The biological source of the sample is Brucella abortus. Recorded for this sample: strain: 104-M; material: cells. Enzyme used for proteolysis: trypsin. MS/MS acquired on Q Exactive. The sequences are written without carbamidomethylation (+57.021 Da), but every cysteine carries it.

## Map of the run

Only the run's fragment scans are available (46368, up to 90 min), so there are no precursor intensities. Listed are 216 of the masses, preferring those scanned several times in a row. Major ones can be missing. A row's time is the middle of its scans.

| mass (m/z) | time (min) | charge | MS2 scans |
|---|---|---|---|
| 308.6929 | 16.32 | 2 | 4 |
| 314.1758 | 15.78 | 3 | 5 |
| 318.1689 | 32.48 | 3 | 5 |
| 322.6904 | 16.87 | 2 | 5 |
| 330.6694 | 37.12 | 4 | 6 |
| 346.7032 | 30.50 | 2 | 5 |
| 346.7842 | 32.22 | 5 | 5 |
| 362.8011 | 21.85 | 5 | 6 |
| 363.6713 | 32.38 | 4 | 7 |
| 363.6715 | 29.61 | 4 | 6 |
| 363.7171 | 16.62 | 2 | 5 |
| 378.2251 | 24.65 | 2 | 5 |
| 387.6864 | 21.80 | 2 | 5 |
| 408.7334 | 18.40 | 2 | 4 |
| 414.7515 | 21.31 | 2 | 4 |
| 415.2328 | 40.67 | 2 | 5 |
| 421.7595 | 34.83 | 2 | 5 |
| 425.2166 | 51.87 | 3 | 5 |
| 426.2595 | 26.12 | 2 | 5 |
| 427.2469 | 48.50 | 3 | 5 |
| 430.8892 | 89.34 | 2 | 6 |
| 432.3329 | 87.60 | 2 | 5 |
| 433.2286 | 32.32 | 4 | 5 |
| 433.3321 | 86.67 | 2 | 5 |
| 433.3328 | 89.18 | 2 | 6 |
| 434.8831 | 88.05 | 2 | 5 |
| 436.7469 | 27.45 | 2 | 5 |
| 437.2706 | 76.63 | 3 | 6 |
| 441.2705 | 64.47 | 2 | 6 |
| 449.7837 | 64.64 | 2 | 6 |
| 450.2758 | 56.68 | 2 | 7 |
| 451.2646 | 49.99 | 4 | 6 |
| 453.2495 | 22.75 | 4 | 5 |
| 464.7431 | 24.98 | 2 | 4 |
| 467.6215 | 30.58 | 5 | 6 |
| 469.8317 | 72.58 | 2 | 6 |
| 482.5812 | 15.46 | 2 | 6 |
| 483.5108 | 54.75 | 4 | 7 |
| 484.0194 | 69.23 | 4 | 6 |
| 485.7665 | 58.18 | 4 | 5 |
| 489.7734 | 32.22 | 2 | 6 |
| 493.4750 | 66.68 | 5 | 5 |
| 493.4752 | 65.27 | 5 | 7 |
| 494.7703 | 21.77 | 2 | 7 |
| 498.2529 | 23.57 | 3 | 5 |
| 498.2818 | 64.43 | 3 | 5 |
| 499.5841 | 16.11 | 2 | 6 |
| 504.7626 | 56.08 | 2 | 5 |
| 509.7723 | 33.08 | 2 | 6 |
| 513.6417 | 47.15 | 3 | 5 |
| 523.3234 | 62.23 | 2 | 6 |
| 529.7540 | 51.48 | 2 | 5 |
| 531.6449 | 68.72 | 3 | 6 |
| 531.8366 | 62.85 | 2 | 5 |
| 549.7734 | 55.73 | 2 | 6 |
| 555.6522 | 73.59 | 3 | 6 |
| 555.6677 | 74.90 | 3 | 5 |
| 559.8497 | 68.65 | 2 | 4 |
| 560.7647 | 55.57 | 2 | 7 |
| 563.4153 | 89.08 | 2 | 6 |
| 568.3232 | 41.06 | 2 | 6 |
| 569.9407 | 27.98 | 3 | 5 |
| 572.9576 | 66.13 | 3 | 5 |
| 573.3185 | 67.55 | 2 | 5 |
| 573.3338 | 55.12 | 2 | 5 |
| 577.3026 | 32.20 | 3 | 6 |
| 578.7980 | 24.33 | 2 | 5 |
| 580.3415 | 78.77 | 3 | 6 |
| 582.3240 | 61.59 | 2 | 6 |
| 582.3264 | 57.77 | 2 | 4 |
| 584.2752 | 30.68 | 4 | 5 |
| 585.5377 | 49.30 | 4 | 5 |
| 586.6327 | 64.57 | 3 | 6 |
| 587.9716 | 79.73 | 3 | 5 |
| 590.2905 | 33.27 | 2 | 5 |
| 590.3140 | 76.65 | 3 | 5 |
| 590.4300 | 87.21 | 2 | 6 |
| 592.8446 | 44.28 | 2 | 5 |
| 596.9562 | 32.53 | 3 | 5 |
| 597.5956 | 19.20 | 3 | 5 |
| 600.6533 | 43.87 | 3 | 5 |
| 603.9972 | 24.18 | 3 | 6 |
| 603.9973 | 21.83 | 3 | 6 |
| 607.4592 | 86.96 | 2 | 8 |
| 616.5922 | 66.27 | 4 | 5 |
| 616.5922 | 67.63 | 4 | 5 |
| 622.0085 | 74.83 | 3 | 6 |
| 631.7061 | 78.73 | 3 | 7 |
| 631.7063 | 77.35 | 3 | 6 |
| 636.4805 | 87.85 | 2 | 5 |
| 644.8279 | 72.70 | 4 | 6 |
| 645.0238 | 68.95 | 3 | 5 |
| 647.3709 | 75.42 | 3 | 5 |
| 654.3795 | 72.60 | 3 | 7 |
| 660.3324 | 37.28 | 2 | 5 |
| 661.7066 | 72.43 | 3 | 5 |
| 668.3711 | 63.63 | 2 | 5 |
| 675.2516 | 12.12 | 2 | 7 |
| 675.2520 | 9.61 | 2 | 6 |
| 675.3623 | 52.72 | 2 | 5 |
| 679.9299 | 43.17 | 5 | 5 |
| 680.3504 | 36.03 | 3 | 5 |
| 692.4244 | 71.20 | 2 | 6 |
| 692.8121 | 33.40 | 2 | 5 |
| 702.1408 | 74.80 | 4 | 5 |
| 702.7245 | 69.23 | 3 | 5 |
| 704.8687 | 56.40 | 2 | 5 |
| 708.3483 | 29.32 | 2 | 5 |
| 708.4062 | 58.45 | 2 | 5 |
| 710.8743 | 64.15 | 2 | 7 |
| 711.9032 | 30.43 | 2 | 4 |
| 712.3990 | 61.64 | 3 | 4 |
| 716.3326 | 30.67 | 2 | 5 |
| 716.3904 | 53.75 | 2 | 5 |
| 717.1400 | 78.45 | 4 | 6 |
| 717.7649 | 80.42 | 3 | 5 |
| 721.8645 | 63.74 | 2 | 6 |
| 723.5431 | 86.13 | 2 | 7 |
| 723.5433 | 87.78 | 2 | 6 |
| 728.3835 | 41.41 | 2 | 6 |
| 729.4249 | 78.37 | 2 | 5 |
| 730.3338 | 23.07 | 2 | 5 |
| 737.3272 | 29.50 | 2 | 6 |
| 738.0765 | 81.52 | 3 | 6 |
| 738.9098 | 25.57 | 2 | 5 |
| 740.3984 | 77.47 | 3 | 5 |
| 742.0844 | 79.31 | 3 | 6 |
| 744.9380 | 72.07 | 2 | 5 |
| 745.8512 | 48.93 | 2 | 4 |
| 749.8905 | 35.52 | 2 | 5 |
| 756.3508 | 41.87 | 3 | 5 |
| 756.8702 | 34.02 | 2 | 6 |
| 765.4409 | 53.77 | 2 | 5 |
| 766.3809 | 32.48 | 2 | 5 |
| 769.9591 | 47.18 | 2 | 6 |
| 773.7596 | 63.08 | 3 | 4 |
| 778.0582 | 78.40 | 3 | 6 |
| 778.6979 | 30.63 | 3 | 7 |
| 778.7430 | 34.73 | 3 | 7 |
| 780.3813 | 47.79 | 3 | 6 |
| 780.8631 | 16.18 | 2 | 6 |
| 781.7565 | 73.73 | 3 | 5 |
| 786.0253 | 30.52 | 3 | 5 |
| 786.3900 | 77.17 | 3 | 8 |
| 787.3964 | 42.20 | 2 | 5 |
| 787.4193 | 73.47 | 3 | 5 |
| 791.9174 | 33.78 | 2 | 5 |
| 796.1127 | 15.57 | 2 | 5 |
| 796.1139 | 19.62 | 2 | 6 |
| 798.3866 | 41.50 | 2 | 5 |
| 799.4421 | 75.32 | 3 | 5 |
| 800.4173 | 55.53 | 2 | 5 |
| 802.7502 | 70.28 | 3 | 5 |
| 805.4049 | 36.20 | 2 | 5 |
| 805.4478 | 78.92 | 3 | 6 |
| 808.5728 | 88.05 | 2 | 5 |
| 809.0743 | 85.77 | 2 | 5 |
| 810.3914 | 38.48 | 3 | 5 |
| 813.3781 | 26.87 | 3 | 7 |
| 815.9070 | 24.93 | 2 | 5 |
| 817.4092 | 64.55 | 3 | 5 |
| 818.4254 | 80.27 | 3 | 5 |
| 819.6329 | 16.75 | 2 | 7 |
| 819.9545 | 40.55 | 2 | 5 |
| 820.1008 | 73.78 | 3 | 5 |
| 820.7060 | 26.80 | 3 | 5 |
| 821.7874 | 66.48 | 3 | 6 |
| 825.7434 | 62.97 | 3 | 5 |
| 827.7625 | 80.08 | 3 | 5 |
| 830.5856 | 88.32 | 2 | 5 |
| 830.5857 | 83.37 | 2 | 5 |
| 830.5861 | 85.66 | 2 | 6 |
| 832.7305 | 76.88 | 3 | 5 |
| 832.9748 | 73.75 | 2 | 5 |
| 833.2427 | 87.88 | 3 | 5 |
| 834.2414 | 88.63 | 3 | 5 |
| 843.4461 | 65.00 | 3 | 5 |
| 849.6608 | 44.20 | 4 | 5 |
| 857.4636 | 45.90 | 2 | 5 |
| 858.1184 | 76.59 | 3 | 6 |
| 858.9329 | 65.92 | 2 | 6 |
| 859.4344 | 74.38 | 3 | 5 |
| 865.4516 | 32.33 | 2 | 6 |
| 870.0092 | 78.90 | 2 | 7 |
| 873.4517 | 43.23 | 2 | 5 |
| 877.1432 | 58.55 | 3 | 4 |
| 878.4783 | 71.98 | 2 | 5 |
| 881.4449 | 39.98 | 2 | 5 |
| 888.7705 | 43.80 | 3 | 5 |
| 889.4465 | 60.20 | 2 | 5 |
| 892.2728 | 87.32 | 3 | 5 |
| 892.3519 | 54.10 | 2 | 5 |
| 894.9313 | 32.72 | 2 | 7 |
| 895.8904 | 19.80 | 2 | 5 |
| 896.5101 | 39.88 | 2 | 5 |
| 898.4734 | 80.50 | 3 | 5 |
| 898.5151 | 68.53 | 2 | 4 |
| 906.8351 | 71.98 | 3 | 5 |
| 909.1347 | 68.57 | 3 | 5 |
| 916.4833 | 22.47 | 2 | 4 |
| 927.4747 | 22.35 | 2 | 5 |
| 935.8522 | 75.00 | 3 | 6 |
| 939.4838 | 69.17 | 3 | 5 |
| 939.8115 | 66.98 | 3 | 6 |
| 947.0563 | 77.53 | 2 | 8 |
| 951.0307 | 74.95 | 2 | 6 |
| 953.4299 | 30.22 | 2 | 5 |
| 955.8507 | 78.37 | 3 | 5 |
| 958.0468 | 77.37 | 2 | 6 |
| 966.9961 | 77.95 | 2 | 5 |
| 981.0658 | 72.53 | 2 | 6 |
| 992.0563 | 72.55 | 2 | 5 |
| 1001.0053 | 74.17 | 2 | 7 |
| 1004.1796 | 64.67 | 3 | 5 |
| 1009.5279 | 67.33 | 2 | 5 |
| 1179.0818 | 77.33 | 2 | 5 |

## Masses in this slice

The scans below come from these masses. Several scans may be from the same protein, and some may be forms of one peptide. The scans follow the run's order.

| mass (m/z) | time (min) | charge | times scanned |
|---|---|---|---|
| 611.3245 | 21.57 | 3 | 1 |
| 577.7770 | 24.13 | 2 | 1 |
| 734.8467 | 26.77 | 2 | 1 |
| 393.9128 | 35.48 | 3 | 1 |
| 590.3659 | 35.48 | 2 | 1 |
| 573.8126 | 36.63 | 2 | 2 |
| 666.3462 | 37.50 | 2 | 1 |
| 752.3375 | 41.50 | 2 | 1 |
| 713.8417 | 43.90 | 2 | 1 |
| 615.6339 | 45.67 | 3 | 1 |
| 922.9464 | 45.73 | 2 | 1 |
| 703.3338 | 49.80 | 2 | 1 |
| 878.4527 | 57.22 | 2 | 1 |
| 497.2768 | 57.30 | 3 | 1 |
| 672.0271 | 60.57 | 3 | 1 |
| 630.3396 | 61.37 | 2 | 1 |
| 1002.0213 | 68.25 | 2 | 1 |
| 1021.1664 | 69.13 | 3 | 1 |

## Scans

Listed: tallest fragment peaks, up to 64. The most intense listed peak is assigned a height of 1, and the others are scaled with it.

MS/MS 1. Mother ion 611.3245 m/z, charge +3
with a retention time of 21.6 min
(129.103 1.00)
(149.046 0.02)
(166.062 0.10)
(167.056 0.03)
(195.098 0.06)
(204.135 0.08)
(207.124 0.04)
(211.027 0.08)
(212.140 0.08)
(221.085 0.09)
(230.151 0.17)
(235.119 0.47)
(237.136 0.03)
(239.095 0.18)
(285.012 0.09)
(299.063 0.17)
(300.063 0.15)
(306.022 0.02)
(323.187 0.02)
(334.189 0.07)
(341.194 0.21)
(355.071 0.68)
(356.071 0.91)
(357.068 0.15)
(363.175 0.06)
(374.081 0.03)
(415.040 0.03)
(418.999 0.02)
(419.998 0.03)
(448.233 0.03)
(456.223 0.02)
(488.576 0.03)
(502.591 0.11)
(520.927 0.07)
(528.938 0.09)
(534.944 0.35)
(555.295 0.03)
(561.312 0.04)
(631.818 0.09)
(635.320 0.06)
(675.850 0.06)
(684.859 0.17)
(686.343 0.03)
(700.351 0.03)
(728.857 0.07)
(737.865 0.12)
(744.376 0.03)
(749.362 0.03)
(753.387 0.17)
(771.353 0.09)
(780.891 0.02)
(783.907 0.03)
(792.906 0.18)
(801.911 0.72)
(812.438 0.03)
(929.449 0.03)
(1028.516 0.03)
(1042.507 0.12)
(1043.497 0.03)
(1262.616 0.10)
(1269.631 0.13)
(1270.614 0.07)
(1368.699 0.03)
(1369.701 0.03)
Peak annotations: none
Candidates, best first: no reliable match

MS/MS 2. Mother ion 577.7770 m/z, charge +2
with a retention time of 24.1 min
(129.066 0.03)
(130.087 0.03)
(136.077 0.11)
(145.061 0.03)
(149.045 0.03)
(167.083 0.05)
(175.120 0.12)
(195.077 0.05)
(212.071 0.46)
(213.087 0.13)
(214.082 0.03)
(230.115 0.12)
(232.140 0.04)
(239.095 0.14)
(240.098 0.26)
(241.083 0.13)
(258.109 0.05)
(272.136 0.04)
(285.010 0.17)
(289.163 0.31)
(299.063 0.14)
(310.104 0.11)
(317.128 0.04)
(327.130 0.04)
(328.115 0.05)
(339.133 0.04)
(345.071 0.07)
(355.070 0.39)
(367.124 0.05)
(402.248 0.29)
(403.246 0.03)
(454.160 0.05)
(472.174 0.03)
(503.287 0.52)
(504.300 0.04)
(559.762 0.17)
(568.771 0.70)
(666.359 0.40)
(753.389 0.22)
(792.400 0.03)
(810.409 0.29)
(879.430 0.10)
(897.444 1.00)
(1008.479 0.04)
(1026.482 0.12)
Peak annotations:
m/z 136.077: imm Y
m/z 145.061: SG internal
m/z 175.120: y(1)
m/z 230.115: a(2)
m/z 232.140: y(2)
m/z 240.098: b(2)-H2O
m/z 241.083: b(2)-NH3
m/z 258.109: b(2)
m/z 272.136: y(3)-NH3
m/z 289.163: y(3)
m/z 327.130: b(3)-H2O
m/z 328.115: b(3)-NH3
m/z 402.248: y(4)
m/z 472.174: b(5)-NH3
m/z 503.287: y(5)
m/z 568.771: p-H2O^2+
m/z 666.359: y(6)
m/z 753.389: y(7)
m/z 792.400: y(8)-H2O
m/z 810.409: y(8)
m/z 879.430: y(9)-H2O
m/z 897.444: y(9)
m/z 1008.479: y(10)-H2O
m/z 1026.482: y(10)
Candidates, best first:
1) QESGSYTLGGR: 0.99

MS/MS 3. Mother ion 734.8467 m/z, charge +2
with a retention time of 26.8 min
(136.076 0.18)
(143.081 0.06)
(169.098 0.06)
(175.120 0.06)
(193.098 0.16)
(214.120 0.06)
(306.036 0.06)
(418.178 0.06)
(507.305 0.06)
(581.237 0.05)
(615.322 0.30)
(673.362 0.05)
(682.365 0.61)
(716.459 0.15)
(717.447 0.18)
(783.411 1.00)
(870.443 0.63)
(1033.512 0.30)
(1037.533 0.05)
Peak annotations:
m/z 136.076: imm Y
m/z 169.098: PA internal
m/z 175.120: y(1)
m/z 193.098: a(2)
m/z 418.178: b(5)-H2O
m/z 581.237: b(6)-H2O
m/z 615.322: y(6)
m/z 783.411: y(8)
m/z 870.443: y(9)
m/z 1033.512: y(10)
Candidates, best first:
1) GYGGTYSPAPAGTNR: 0.90

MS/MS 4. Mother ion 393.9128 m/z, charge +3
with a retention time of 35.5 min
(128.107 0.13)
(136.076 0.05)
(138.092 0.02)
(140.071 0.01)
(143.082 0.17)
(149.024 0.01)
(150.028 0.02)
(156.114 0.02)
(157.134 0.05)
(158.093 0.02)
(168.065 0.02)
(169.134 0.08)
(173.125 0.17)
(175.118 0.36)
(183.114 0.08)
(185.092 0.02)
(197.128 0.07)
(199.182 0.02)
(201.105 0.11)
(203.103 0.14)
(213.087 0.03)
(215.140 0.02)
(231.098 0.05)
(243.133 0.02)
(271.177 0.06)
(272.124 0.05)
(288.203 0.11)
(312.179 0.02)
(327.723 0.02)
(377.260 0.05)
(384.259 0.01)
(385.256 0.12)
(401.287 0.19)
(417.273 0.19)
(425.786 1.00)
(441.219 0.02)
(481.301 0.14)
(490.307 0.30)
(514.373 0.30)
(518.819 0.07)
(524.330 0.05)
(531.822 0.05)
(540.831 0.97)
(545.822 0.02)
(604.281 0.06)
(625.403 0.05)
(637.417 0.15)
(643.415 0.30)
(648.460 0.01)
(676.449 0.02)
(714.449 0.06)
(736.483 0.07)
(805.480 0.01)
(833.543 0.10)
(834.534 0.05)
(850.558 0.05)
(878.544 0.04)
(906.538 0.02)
Peak annotations:
m/z 158.093: y(1)-NH3
m/z 169.134: PV-CO internal
m/z 173.125: a(2)
m/z 175.118: y(1)
m/z 183.114: b(2)-H2O
m/z 197.128: PV internal
m/z 203.103: TE-CO internal
m/z 213.087: TE-H2O internal
m/z 231.098: TE internal
m/z 271.177: y(4)^2+
m/z 288.203: y(2)
m/z 327.723: y(5)^2+
m/z 377.260: y(6)^2+
m/z 385.256: y(3)
m/z 417.273: y(7)-NH3^2+
m/z 425.786: y(7)^2+
m/z 481.301: y(8)-H2O^2+
m/z 490.307: y(8)^2+
m/z 524.330: y(4)-NH3
m/z 531.822: y(9)-H2O^2+
m/z 540.831: y(9)^2+
m/z 637.417: y(5)-NH3
m/z 676.449: PVLRPI internal
m/z 736.483: y(6)-NH3
m/z 833.543: y(7)-NH3
m/z 850.558: y(7)
Candidates, best first:
1) VTEPVLRPIR: 0.99

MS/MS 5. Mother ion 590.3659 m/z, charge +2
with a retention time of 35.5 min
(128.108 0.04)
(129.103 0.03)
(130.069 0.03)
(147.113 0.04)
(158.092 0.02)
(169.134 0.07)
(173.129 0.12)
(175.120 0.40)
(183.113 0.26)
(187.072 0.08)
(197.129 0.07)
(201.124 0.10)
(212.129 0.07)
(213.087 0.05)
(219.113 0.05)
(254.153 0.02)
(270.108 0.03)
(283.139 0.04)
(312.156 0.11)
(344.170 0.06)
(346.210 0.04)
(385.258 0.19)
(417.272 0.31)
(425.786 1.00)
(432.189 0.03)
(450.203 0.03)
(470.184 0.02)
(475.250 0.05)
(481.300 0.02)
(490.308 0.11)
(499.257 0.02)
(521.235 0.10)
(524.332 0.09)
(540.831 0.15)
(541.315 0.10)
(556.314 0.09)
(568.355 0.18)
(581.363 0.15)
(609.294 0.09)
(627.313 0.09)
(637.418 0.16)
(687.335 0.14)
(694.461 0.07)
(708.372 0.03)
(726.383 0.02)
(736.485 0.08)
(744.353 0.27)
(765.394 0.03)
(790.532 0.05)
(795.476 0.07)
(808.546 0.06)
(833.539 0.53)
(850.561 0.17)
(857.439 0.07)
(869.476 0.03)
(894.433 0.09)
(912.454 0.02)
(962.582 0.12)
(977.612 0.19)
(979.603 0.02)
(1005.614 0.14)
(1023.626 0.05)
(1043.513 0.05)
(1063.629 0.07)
The same neutral mass as scan 4, at another charge and at about the same time. Recurring here: scan 4's y(1), y(3), y(7), y(7)^2+, y(8)^2+ and y(9)^2+.
Peak annotations:
m/z 158.092: y(1)-NH3
m/z 169.134: PV-CO internal
m/z 173.129: a(2)
m/z 175.120: y(1)
m/z 183.113: b(2)-H2O
m/z 197.129: PV internal
m/z 201.124: b(2)
m/z 312.156: b(3)-H2O
m/z 385.258: y(3)
m/z 417.272: y(7)-NH3^2+
m/z 425.786: y(7)^2+
m/z 481.300: y(8)-H2O^2+
m/z 490.308: y(8)^2+
m/z 524.332: y(4)-NH3
m/z 540.831: y(9)^2+
m/z 581.363: p-H2O^2+
m/z 637.418: y(5)-NH3
m/z 736.485: y(6)-NH3
m/z 795.476: b(7)
m/z 833.539: y(7)-NH3
m/z 850.561: y(7)
m/z 962.582: y(8)-NH3
m/z 977.612: a(9)
m/z 979.603: y(8)
m/z 1005.614: b(9)
m/z 1063.629: y(9)-NH3
Candidates, best first:
1) VTEPVLRPIR: 0.99
Apparently also in the isolation window: QPASTAAVGELGPDEAQK (3+, m/z 590.30): y(1) 147.113, y(3) 346.210, y(4) 475.250, b(7) 627.313, y(6) 687.335, b(8) 726.383, y(7) 744.353, y(8) 857.439

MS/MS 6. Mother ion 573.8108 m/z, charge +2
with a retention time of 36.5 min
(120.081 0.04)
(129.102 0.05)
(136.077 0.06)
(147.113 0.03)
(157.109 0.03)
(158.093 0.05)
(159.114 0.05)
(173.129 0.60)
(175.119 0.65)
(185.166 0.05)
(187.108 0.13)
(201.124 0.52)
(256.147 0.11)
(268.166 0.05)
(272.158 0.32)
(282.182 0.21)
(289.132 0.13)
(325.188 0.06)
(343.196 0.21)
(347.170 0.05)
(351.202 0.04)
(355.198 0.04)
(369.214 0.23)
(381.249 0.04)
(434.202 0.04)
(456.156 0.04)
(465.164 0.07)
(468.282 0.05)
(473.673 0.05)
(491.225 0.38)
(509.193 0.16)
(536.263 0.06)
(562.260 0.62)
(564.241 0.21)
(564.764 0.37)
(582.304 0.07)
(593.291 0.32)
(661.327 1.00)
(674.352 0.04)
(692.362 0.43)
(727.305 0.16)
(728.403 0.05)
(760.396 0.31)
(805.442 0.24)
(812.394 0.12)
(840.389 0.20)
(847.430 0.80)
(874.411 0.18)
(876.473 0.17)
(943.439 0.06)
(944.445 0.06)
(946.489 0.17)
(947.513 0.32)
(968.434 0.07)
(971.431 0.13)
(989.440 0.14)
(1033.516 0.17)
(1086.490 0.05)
Peak annotations:
m/z 157.109: y(1)-H2O
m/z 158.093: y(1)-NH3
m/z 159.114: SV-CO internal
m/z 173.129: a(2)
m/z 175.119: y(1)
m/z 187.108: SV internal
m/z 201.124: b(2)
m/z 282.182: b(3)-H2O
m/z 347.170: y(3)
m/z 369.214: b(4)-H2O
m/z 434.202: y(4)
m/z 468.282: b(5)-H2O
m/z 491.225: y(5)
m/z 562.260: y(6)
m/z 661.327: y(7)
m/z 760.396: y(8)
m/z 847.430: y(9)
m/z 946.489: y(10)
Candidates, best first:
1) LSVSVVAGSGDR: 0.99
Apparently also in the isolation window: RDYEYLMR (2+, m/z 573.28): b(4) 564.241, b(5) 727.305, b(6) 840.389, y(6) 874.411, b(7) 971.431, y(7) 989.440

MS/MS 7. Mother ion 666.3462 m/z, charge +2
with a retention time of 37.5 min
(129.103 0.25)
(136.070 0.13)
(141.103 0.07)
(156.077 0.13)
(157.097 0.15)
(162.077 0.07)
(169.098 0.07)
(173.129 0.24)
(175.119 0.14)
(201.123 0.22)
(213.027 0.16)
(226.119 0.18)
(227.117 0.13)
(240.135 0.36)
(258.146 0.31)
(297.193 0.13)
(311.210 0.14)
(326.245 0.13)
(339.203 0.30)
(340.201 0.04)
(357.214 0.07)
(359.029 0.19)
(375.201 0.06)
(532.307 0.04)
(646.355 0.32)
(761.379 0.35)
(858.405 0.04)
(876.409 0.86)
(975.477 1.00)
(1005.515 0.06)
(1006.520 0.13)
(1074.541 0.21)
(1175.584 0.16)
Peak annotations:
m/z 129.103: a(2)
m/z 157.097: b(2)
m/z 173.129: VT-CO internal
m/z 175.119: y(1)
m/z 201.123: VT internal
m/z 240.135: b(3)-H2O
m/z 258.146: b(3)
m/z 339.203: b(4)-H2O
m/z 357.214: b(4)
m/z 375.201: y(3)
m/z 646.355: y(6)
m/z 761.379: y(7)
m/z 858.405: y(8)-H2O
m/z 876.409: y(8)
m/z 975.477: y(9)
m/z 1074.541: y(10)
m/z 1175.584: y(11)
Candidates, best first:
1) GVTVVDDGTIAER: 0.99

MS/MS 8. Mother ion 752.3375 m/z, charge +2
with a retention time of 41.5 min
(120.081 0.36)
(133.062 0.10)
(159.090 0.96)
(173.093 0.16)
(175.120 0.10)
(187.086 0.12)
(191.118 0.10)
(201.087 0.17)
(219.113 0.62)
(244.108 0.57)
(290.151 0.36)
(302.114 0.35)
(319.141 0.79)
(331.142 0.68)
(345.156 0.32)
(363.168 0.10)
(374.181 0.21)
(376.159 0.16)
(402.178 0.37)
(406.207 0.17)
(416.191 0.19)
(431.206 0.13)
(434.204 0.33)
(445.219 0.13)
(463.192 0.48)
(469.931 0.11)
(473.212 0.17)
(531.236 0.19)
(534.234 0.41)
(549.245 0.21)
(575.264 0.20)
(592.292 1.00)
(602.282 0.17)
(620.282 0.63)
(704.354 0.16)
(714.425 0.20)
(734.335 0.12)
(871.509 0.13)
Peak annotations: none
Candidates, best first: unassigned

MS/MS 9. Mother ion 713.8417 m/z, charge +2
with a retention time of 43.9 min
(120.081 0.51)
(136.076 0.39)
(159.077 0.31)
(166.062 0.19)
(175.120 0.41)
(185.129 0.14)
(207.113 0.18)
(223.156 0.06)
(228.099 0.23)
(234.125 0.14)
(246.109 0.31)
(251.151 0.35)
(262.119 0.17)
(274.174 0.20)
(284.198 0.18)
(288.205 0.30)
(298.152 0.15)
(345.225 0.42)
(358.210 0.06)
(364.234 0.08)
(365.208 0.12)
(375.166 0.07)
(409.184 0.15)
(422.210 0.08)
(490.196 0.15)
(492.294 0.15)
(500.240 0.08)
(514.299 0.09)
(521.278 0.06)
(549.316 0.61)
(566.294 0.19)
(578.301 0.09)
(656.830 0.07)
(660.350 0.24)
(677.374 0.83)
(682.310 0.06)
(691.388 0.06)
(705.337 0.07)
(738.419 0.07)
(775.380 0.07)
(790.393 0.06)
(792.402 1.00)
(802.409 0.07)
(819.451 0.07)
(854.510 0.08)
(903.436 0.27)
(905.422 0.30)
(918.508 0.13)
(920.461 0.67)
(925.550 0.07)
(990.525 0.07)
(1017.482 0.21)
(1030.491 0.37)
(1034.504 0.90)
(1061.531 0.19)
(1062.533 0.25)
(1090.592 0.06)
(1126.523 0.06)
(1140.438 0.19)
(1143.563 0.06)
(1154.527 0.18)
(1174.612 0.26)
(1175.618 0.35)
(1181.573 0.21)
Peak annotations:
m/z 120.081: imm F
m/z 159.077: b(2)
m/z 175.120: y(1)
m/z 228.099: b(3)-H2O
m/z 234.125: FN-CO internal
m/z 246.109: b(3)
m/z 262.119: FN internal
m/z 288.205: y(2)
m/z 345.225: y(3)
m/z 375.166: b(4)-H2O
m/z 490.196: b(5)-NH3
m/z 492.294: y(4)
m/z 549.316: y(5)
m/z 660.350: y(6)-NH3
m/z 677.374: y(6)
m/z 775.380: y(7)-NH3
m/z 792.402: y(7)
m/z 903.436: y(8)-NH3
m/z 920.461: y(8)
m/z 1017.482: y(9)-NH3
m/z 1034.504: y(9)
m/z 1181.573: y(10)
Candidates, best first:
1) TGSFNQDQGFGLR: 0.99

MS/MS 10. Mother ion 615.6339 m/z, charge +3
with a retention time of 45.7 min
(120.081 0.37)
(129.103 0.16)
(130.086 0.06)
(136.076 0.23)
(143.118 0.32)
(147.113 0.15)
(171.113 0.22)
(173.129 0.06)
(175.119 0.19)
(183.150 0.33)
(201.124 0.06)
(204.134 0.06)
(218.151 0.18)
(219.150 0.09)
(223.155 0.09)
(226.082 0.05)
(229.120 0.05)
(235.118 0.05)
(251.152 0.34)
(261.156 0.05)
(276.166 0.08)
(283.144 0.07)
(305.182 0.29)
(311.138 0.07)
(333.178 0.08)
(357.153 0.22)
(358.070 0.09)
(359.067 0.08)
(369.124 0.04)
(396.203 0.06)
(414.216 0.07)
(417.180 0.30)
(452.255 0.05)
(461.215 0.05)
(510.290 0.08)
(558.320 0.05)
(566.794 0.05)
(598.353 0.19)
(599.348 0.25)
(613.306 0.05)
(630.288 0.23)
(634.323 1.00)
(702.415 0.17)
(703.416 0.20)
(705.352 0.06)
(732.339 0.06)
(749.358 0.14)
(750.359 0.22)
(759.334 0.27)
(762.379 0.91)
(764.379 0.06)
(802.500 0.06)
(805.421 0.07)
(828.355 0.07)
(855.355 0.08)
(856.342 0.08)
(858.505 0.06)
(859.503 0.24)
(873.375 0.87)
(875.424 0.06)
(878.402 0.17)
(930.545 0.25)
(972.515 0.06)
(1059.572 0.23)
Peak annotations:
m/z 120.081: imm F
m/z 129.103: y(1)-H2O
m/z 130.086: y(1)-NH3
m/z 136.076: imm Y
m/z 143.118: IG-CO internal
m/z 147.113: y(1)
m/z 171.113: IG internal
m/z 201.124: y(2)-NH3
m/z 218.151: y(2)
m/z 223.155: a(2)
m/z 251.152: b(2)
m/z 333.178: y(3)
m/z 396.203: b(3)-H2O
m/z 414.216: b(3)
m/z 417.180: PGFD internal
m/z 630.288: b(5)
m/z 634.323: y(6)
m/z 705.352: y(7)
m/z 759.334: b(6)
m/z 762.379: y(8)
m/z 855.355: b(7)-H2O
m/z 856.342: b(7)-NH3
m/z 873.375: b(7)
m/z 972.515: y(10)
Candidates, best first:
1) HLYTDENPIGAPGFDAK: 0.99

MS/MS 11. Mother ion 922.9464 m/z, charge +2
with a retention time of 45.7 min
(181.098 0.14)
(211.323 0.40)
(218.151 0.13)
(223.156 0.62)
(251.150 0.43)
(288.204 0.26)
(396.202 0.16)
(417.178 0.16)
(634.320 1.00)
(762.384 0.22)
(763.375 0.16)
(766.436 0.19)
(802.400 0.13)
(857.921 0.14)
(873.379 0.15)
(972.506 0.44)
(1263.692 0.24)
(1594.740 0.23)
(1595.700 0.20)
Same neutral mass as scan 10, in a different charge state and at about the same time. Recurring here: scan 10's b(2), b(7), y(2), y(6), y(8) and y(10).
Peak annotations:
m/z 218.151: y(2)
m/z 223.156: a(2)
m/z 251.150: b(2)
m/z 396.202: b(3)-H2O
m/z 417.178: PGFD internal
m/z 634.320: y(6)
m/z 762.384: y(8)
m/z 873.379: b(7)
m/z 972.506: y(10)
m/z 1594.740: y(15)
Candidates, best first:
1) HLYTDENPIGAPGFDAK: 0.90

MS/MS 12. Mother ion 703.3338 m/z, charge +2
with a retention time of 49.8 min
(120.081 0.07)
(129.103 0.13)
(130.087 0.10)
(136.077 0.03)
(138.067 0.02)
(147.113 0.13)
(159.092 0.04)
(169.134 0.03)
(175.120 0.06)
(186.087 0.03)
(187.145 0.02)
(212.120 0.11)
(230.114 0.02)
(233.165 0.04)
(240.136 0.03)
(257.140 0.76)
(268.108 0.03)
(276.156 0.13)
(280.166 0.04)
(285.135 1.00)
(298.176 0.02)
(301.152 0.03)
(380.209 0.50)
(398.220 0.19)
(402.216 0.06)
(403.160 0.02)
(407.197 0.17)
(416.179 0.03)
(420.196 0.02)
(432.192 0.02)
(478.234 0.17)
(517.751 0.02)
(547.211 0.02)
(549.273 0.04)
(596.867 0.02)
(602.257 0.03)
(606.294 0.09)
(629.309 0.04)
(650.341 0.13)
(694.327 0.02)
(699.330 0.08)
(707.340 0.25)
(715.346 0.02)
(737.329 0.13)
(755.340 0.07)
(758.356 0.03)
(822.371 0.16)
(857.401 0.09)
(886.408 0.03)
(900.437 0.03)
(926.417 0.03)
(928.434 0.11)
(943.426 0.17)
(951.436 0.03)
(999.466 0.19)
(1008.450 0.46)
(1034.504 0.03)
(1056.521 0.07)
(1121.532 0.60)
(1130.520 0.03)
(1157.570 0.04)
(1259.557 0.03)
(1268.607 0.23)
Peak annotations:
m/z 120.081: imm F
m/z 129.103: y(1)-H2O
m/z 130.087: y(1)-NH3
m/z 147.113: y(1)
m/z 159.092: imm W
m/z 230.114: TGA internal
m/z 257.140: a(2)
m/z 276.156: y(2)
m/z 285.135: b(2)
m/z 301.152: TGAA internal
m/z 380.209: b(3)-H2O
m/z 398.220: b(3)
m/z 403.160: WDT internal
m/z 407.197: y(3)
m/z 420.196: b(7)-H2O^2+
m/z 478.234: y(4)
m/z 549.273: y(5)
m/z 606.294: y(6)
m/z 694.327: p-H2O^2+
m/z 699.330: b(5)
m/z 707.340: y(7)
m/z 822.371: y(8)
m/z 857.401: b(7)
m/z 900.437: a(8)
m/z 928.434: b(8)
m/z 999.466: b(9)
m/z 1008.450: y(9)
m/z 1121.532: y(10)
m/z 1130.520: b(10)
m/z 1259.557: b(11)
m/z 1268.607: y(11)
Candidates, best first:
1) HFIWDTGAAMEK: 0.99
Apparently also in the isolation window: THTQDATPVTLGQEFSGYR (3+, m/z 703.34): y(1) 175.120, y(5) 629.309, b(7) 755.340, y(7) 886.408, y(8) 943.426, y(9) 1056.521, y(10) 1157.570

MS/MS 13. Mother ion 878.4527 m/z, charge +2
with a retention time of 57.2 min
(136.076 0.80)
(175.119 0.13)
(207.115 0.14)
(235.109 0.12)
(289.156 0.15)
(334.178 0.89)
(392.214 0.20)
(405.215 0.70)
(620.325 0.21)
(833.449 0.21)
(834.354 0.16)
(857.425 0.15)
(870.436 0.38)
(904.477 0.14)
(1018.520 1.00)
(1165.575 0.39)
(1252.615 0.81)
Peak annotations:
m/z 136.076: imm Y
m/z 207.115: YA-CO internal
m/z 235.109: YA internal
m/z 334.178: b(3)
m/z 392.214: y(4)
m/z 405.215: b(4)
m/z 620.325: y(6)
m/z 904.477: y(9)
m/z 1018.520: y(11)
m/z 1165.575: y(12)
m/z 1252.615: y(13)
Candidates, best first:
1) GIYAVSFGGGQVDITSGK: 0.90

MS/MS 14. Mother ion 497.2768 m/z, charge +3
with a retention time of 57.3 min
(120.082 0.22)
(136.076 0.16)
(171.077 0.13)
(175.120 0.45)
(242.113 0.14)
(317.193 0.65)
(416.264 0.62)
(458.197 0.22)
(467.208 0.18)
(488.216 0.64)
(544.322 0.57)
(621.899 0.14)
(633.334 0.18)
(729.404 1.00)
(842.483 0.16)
Peak annotations:
m/z 120.082: imm F
m/z 171.077: b(2)-H2O
m/z 175.120: y(1)
m/z 242.113: b(3)-H2O
m/z 317.193: y(3)
m/z 416.264: y(4)
m/z 544.322: y(5)
m/z 729.404: y(7)
m/z 842.483: y(8)
Candidates, best first:
1) TSAFAGLLGQQVAAR: 0.90

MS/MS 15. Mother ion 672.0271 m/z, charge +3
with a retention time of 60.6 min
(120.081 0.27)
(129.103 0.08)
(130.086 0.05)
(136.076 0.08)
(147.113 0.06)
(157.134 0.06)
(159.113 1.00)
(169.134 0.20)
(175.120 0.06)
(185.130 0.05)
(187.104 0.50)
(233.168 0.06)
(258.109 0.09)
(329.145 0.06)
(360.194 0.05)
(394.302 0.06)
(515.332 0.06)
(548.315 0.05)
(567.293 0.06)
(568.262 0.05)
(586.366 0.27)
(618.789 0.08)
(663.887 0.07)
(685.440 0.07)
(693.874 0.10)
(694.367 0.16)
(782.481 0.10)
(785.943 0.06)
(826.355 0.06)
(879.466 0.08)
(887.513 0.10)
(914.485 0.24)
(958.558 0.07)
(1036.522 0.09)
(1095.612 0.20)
Peak annotations:
m/z 129.103: y(1)-H2O
m/z 130.086: y(1)-NH3
m/z 136.076: imm Y
m/z 147.113: y(1)
m/z 157.134: AI-CO internal
m/z 159.113: a(2)
m/z 185.130: AI internal
m/z 187.104: b(2)
m/z 258.109: AGE internal
m/z 329.145: AGEA internal
m/z 548.315: y(11)^2+
m/z 693.874: y(14)^2+
m/z 785.943: y(16)^2+
m/z 887.513: y(9)
m/z 914.485: y(19)^2+
m/z 958.558: y(10)
m/z 1095.612: y(11)
Candidates, best first:
1) SVAGEAIGYAHAGDLSLAALK: 0.90

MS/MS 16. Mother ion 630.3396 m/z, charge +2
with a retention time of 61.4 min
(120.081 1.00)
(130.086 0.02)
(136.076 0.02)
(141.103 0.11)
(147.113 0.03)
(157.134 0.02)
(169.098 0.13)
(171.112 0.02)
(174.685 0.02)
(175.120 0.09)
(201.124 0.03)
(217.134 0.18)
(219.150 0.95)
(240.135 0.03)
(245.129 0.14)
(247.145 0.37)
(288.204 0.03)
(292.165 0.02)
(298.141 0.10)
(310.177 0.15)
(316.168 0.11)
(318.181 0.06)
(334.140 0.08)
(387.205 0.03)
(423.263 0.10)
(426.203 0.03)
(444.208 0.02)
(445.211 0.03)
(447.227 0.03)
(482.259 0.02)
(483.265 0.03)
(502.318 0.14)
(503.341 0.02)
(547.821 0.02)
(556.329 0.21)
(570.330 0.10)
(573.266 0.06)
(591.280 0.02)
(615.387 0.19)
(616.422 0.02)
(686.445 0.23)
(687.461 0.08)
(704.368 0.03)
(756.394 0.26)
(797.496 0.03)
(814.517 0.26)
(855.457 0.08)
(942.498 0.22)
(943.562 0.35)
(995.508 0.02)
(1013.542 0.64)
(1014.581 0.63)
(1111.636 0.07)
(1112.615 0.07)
Peak annotations:
m/z 120.081: imm F
m/z 130.086: y(1)-NH3
m/z 136.076: imm Y
m/z 147.113: y(1)
m/z 171.112: VA internal
m/z 219.150: a(2)
m/z 247.145: b(2)
m/z 292.165: y(2)-H2O
m/z 310.177: y(2)
m/z 318.181: b(3)
m/z 334.140: GEF internal
m/z 387.205: b(4)-H2O
m/z 423.263: y(3)
m/z 447.227: GEFL internal
m/z 570.330: y(4)
m/z 756.394: y(6)
m/z 855.457: y(7)
m/z 942.498: y(8)
m/z 1013.542: y(9)
Candidates, best first:
1) FVASVGEFLYK: 0.99
Apparently also in the isolation window: FPAEQALTILR (2+, m/z 629.86): y(1) 175.120, b(2) 245.129, y(2) 288.204, b(3) 316.168, b(4) 445.211, b(5) 573.266, y(7) 814.517, y(8) 943.562

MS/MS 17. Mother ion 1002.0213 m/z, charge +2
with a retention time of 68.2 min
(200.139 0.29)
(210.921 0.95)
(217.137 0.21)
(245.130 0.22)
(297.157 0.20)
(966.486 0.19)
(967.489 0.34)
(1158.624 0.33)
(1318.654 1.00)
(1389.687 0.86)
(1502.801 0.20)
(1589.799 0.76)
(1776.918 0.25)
Peak annotations:
m/z 200.139: a(2)
m/z 297.157: b(3)-H2O
m/z 1158.624: y(9)
m/z 1318.654: y(10)
m/z 1389.687: y(11)
m/z 1589.799: y(13)
Candidates, best first:
1) QVSVSLACSWQQVEILR: 0.90

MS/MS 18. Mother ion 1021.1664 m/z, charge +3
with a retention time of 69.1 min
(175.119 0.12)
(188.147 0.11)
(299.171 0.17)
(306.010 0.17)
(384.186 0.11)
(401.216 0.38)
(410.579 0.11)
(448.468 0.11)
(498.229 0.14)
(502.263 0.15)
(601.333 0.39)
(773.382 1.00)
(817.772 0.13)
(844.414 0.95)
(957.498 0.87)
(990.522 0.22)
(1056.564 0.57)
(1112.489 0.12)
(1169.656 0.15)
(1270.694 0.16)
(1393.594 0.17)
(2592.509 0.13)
Peak annotations: none
Candidates, best first: unidentified

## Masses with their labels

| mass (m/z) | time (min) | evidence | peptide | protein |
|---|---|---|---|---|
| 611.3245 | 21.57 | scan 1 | not assigned | - |
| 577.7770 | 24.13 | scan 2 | QESGSYTLGGR | TldD protein, hypothetical (Q57EQ2) |
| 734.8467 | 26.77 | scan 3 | GYGGTYSPAPAGTNR | TldD protein, hypothetical (Q57EQ2) |
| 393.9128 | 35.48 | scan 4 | VTEPVLRPIR | YGGT family protein (Q57AR3) |
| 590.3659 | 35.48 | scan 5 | VTEPVLRPIR | YGGT family protein (Q57AR3) |
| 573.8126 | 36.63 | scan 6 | LSVSVVAGSGDR | TldD protein, hypothetical (Q57EQ2) |
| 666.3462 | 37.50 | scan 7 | GVTVVDDGTIAER | TldD protein, hypothetical (Q57EQ2) |
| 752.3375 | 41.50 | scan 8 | not assigned | - |
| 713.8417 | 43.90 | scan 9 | TGSFNQDQGFGLR | TldD protein, hypothetical (Q57EQ2) |
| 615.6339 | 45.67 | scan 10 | HLYTDENPIGAPGFDAK | TldD protein, hypothetical (Q57EQ2) |
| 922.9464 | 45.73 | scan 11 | HLYTDENPIGAPGFDAK | TldD protein, hypothetical (Q57EQ2) |
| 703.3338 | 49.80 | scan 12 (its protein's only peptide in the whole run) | HFIWDTGAAMEK | sdhC (rests on one peptide) |
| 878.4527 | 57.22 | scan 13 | GIYAVSFGGGQVDITSGK | TldD protein, hypothetical (Q57EQ2) |
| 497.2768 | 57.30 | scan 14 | TSAFAGLLGQQVAAR | TldD protein, hypothetical (Q57EQ2) |
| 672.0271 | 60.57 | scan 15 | SVAGEAIGYAHAGDLSLAALK | TldD protein, hypothetical (Q57EQ2) |
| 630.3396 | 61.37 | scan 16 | FVASVGEFLYK | YGGT family protein (Q57AR3) |
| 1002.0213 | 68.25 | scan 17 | QVSVSLACSWQQVEILR | TldD protein, hypothetical (Q57EQ2) |
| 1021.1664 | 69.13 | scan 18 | not assigned | - |

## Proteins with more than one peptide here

- Scans 2, 3, 6, 7, 9, 10, 11, 13, 14, 15 and 17: 10 peptides of TldD protein, hypothetical (BruAb1_0487, Q57EQ2). These scans cover residues 50-83, 95-126, 146-162, 177-199, 266-293 and 373-390 of its 470 residues.
- Scans 4, 5 and 16: 2 peptides of YGGT family protein (BruAb1_1967, Q57AR3). These scans cover residues 40-60 of its 96 residues.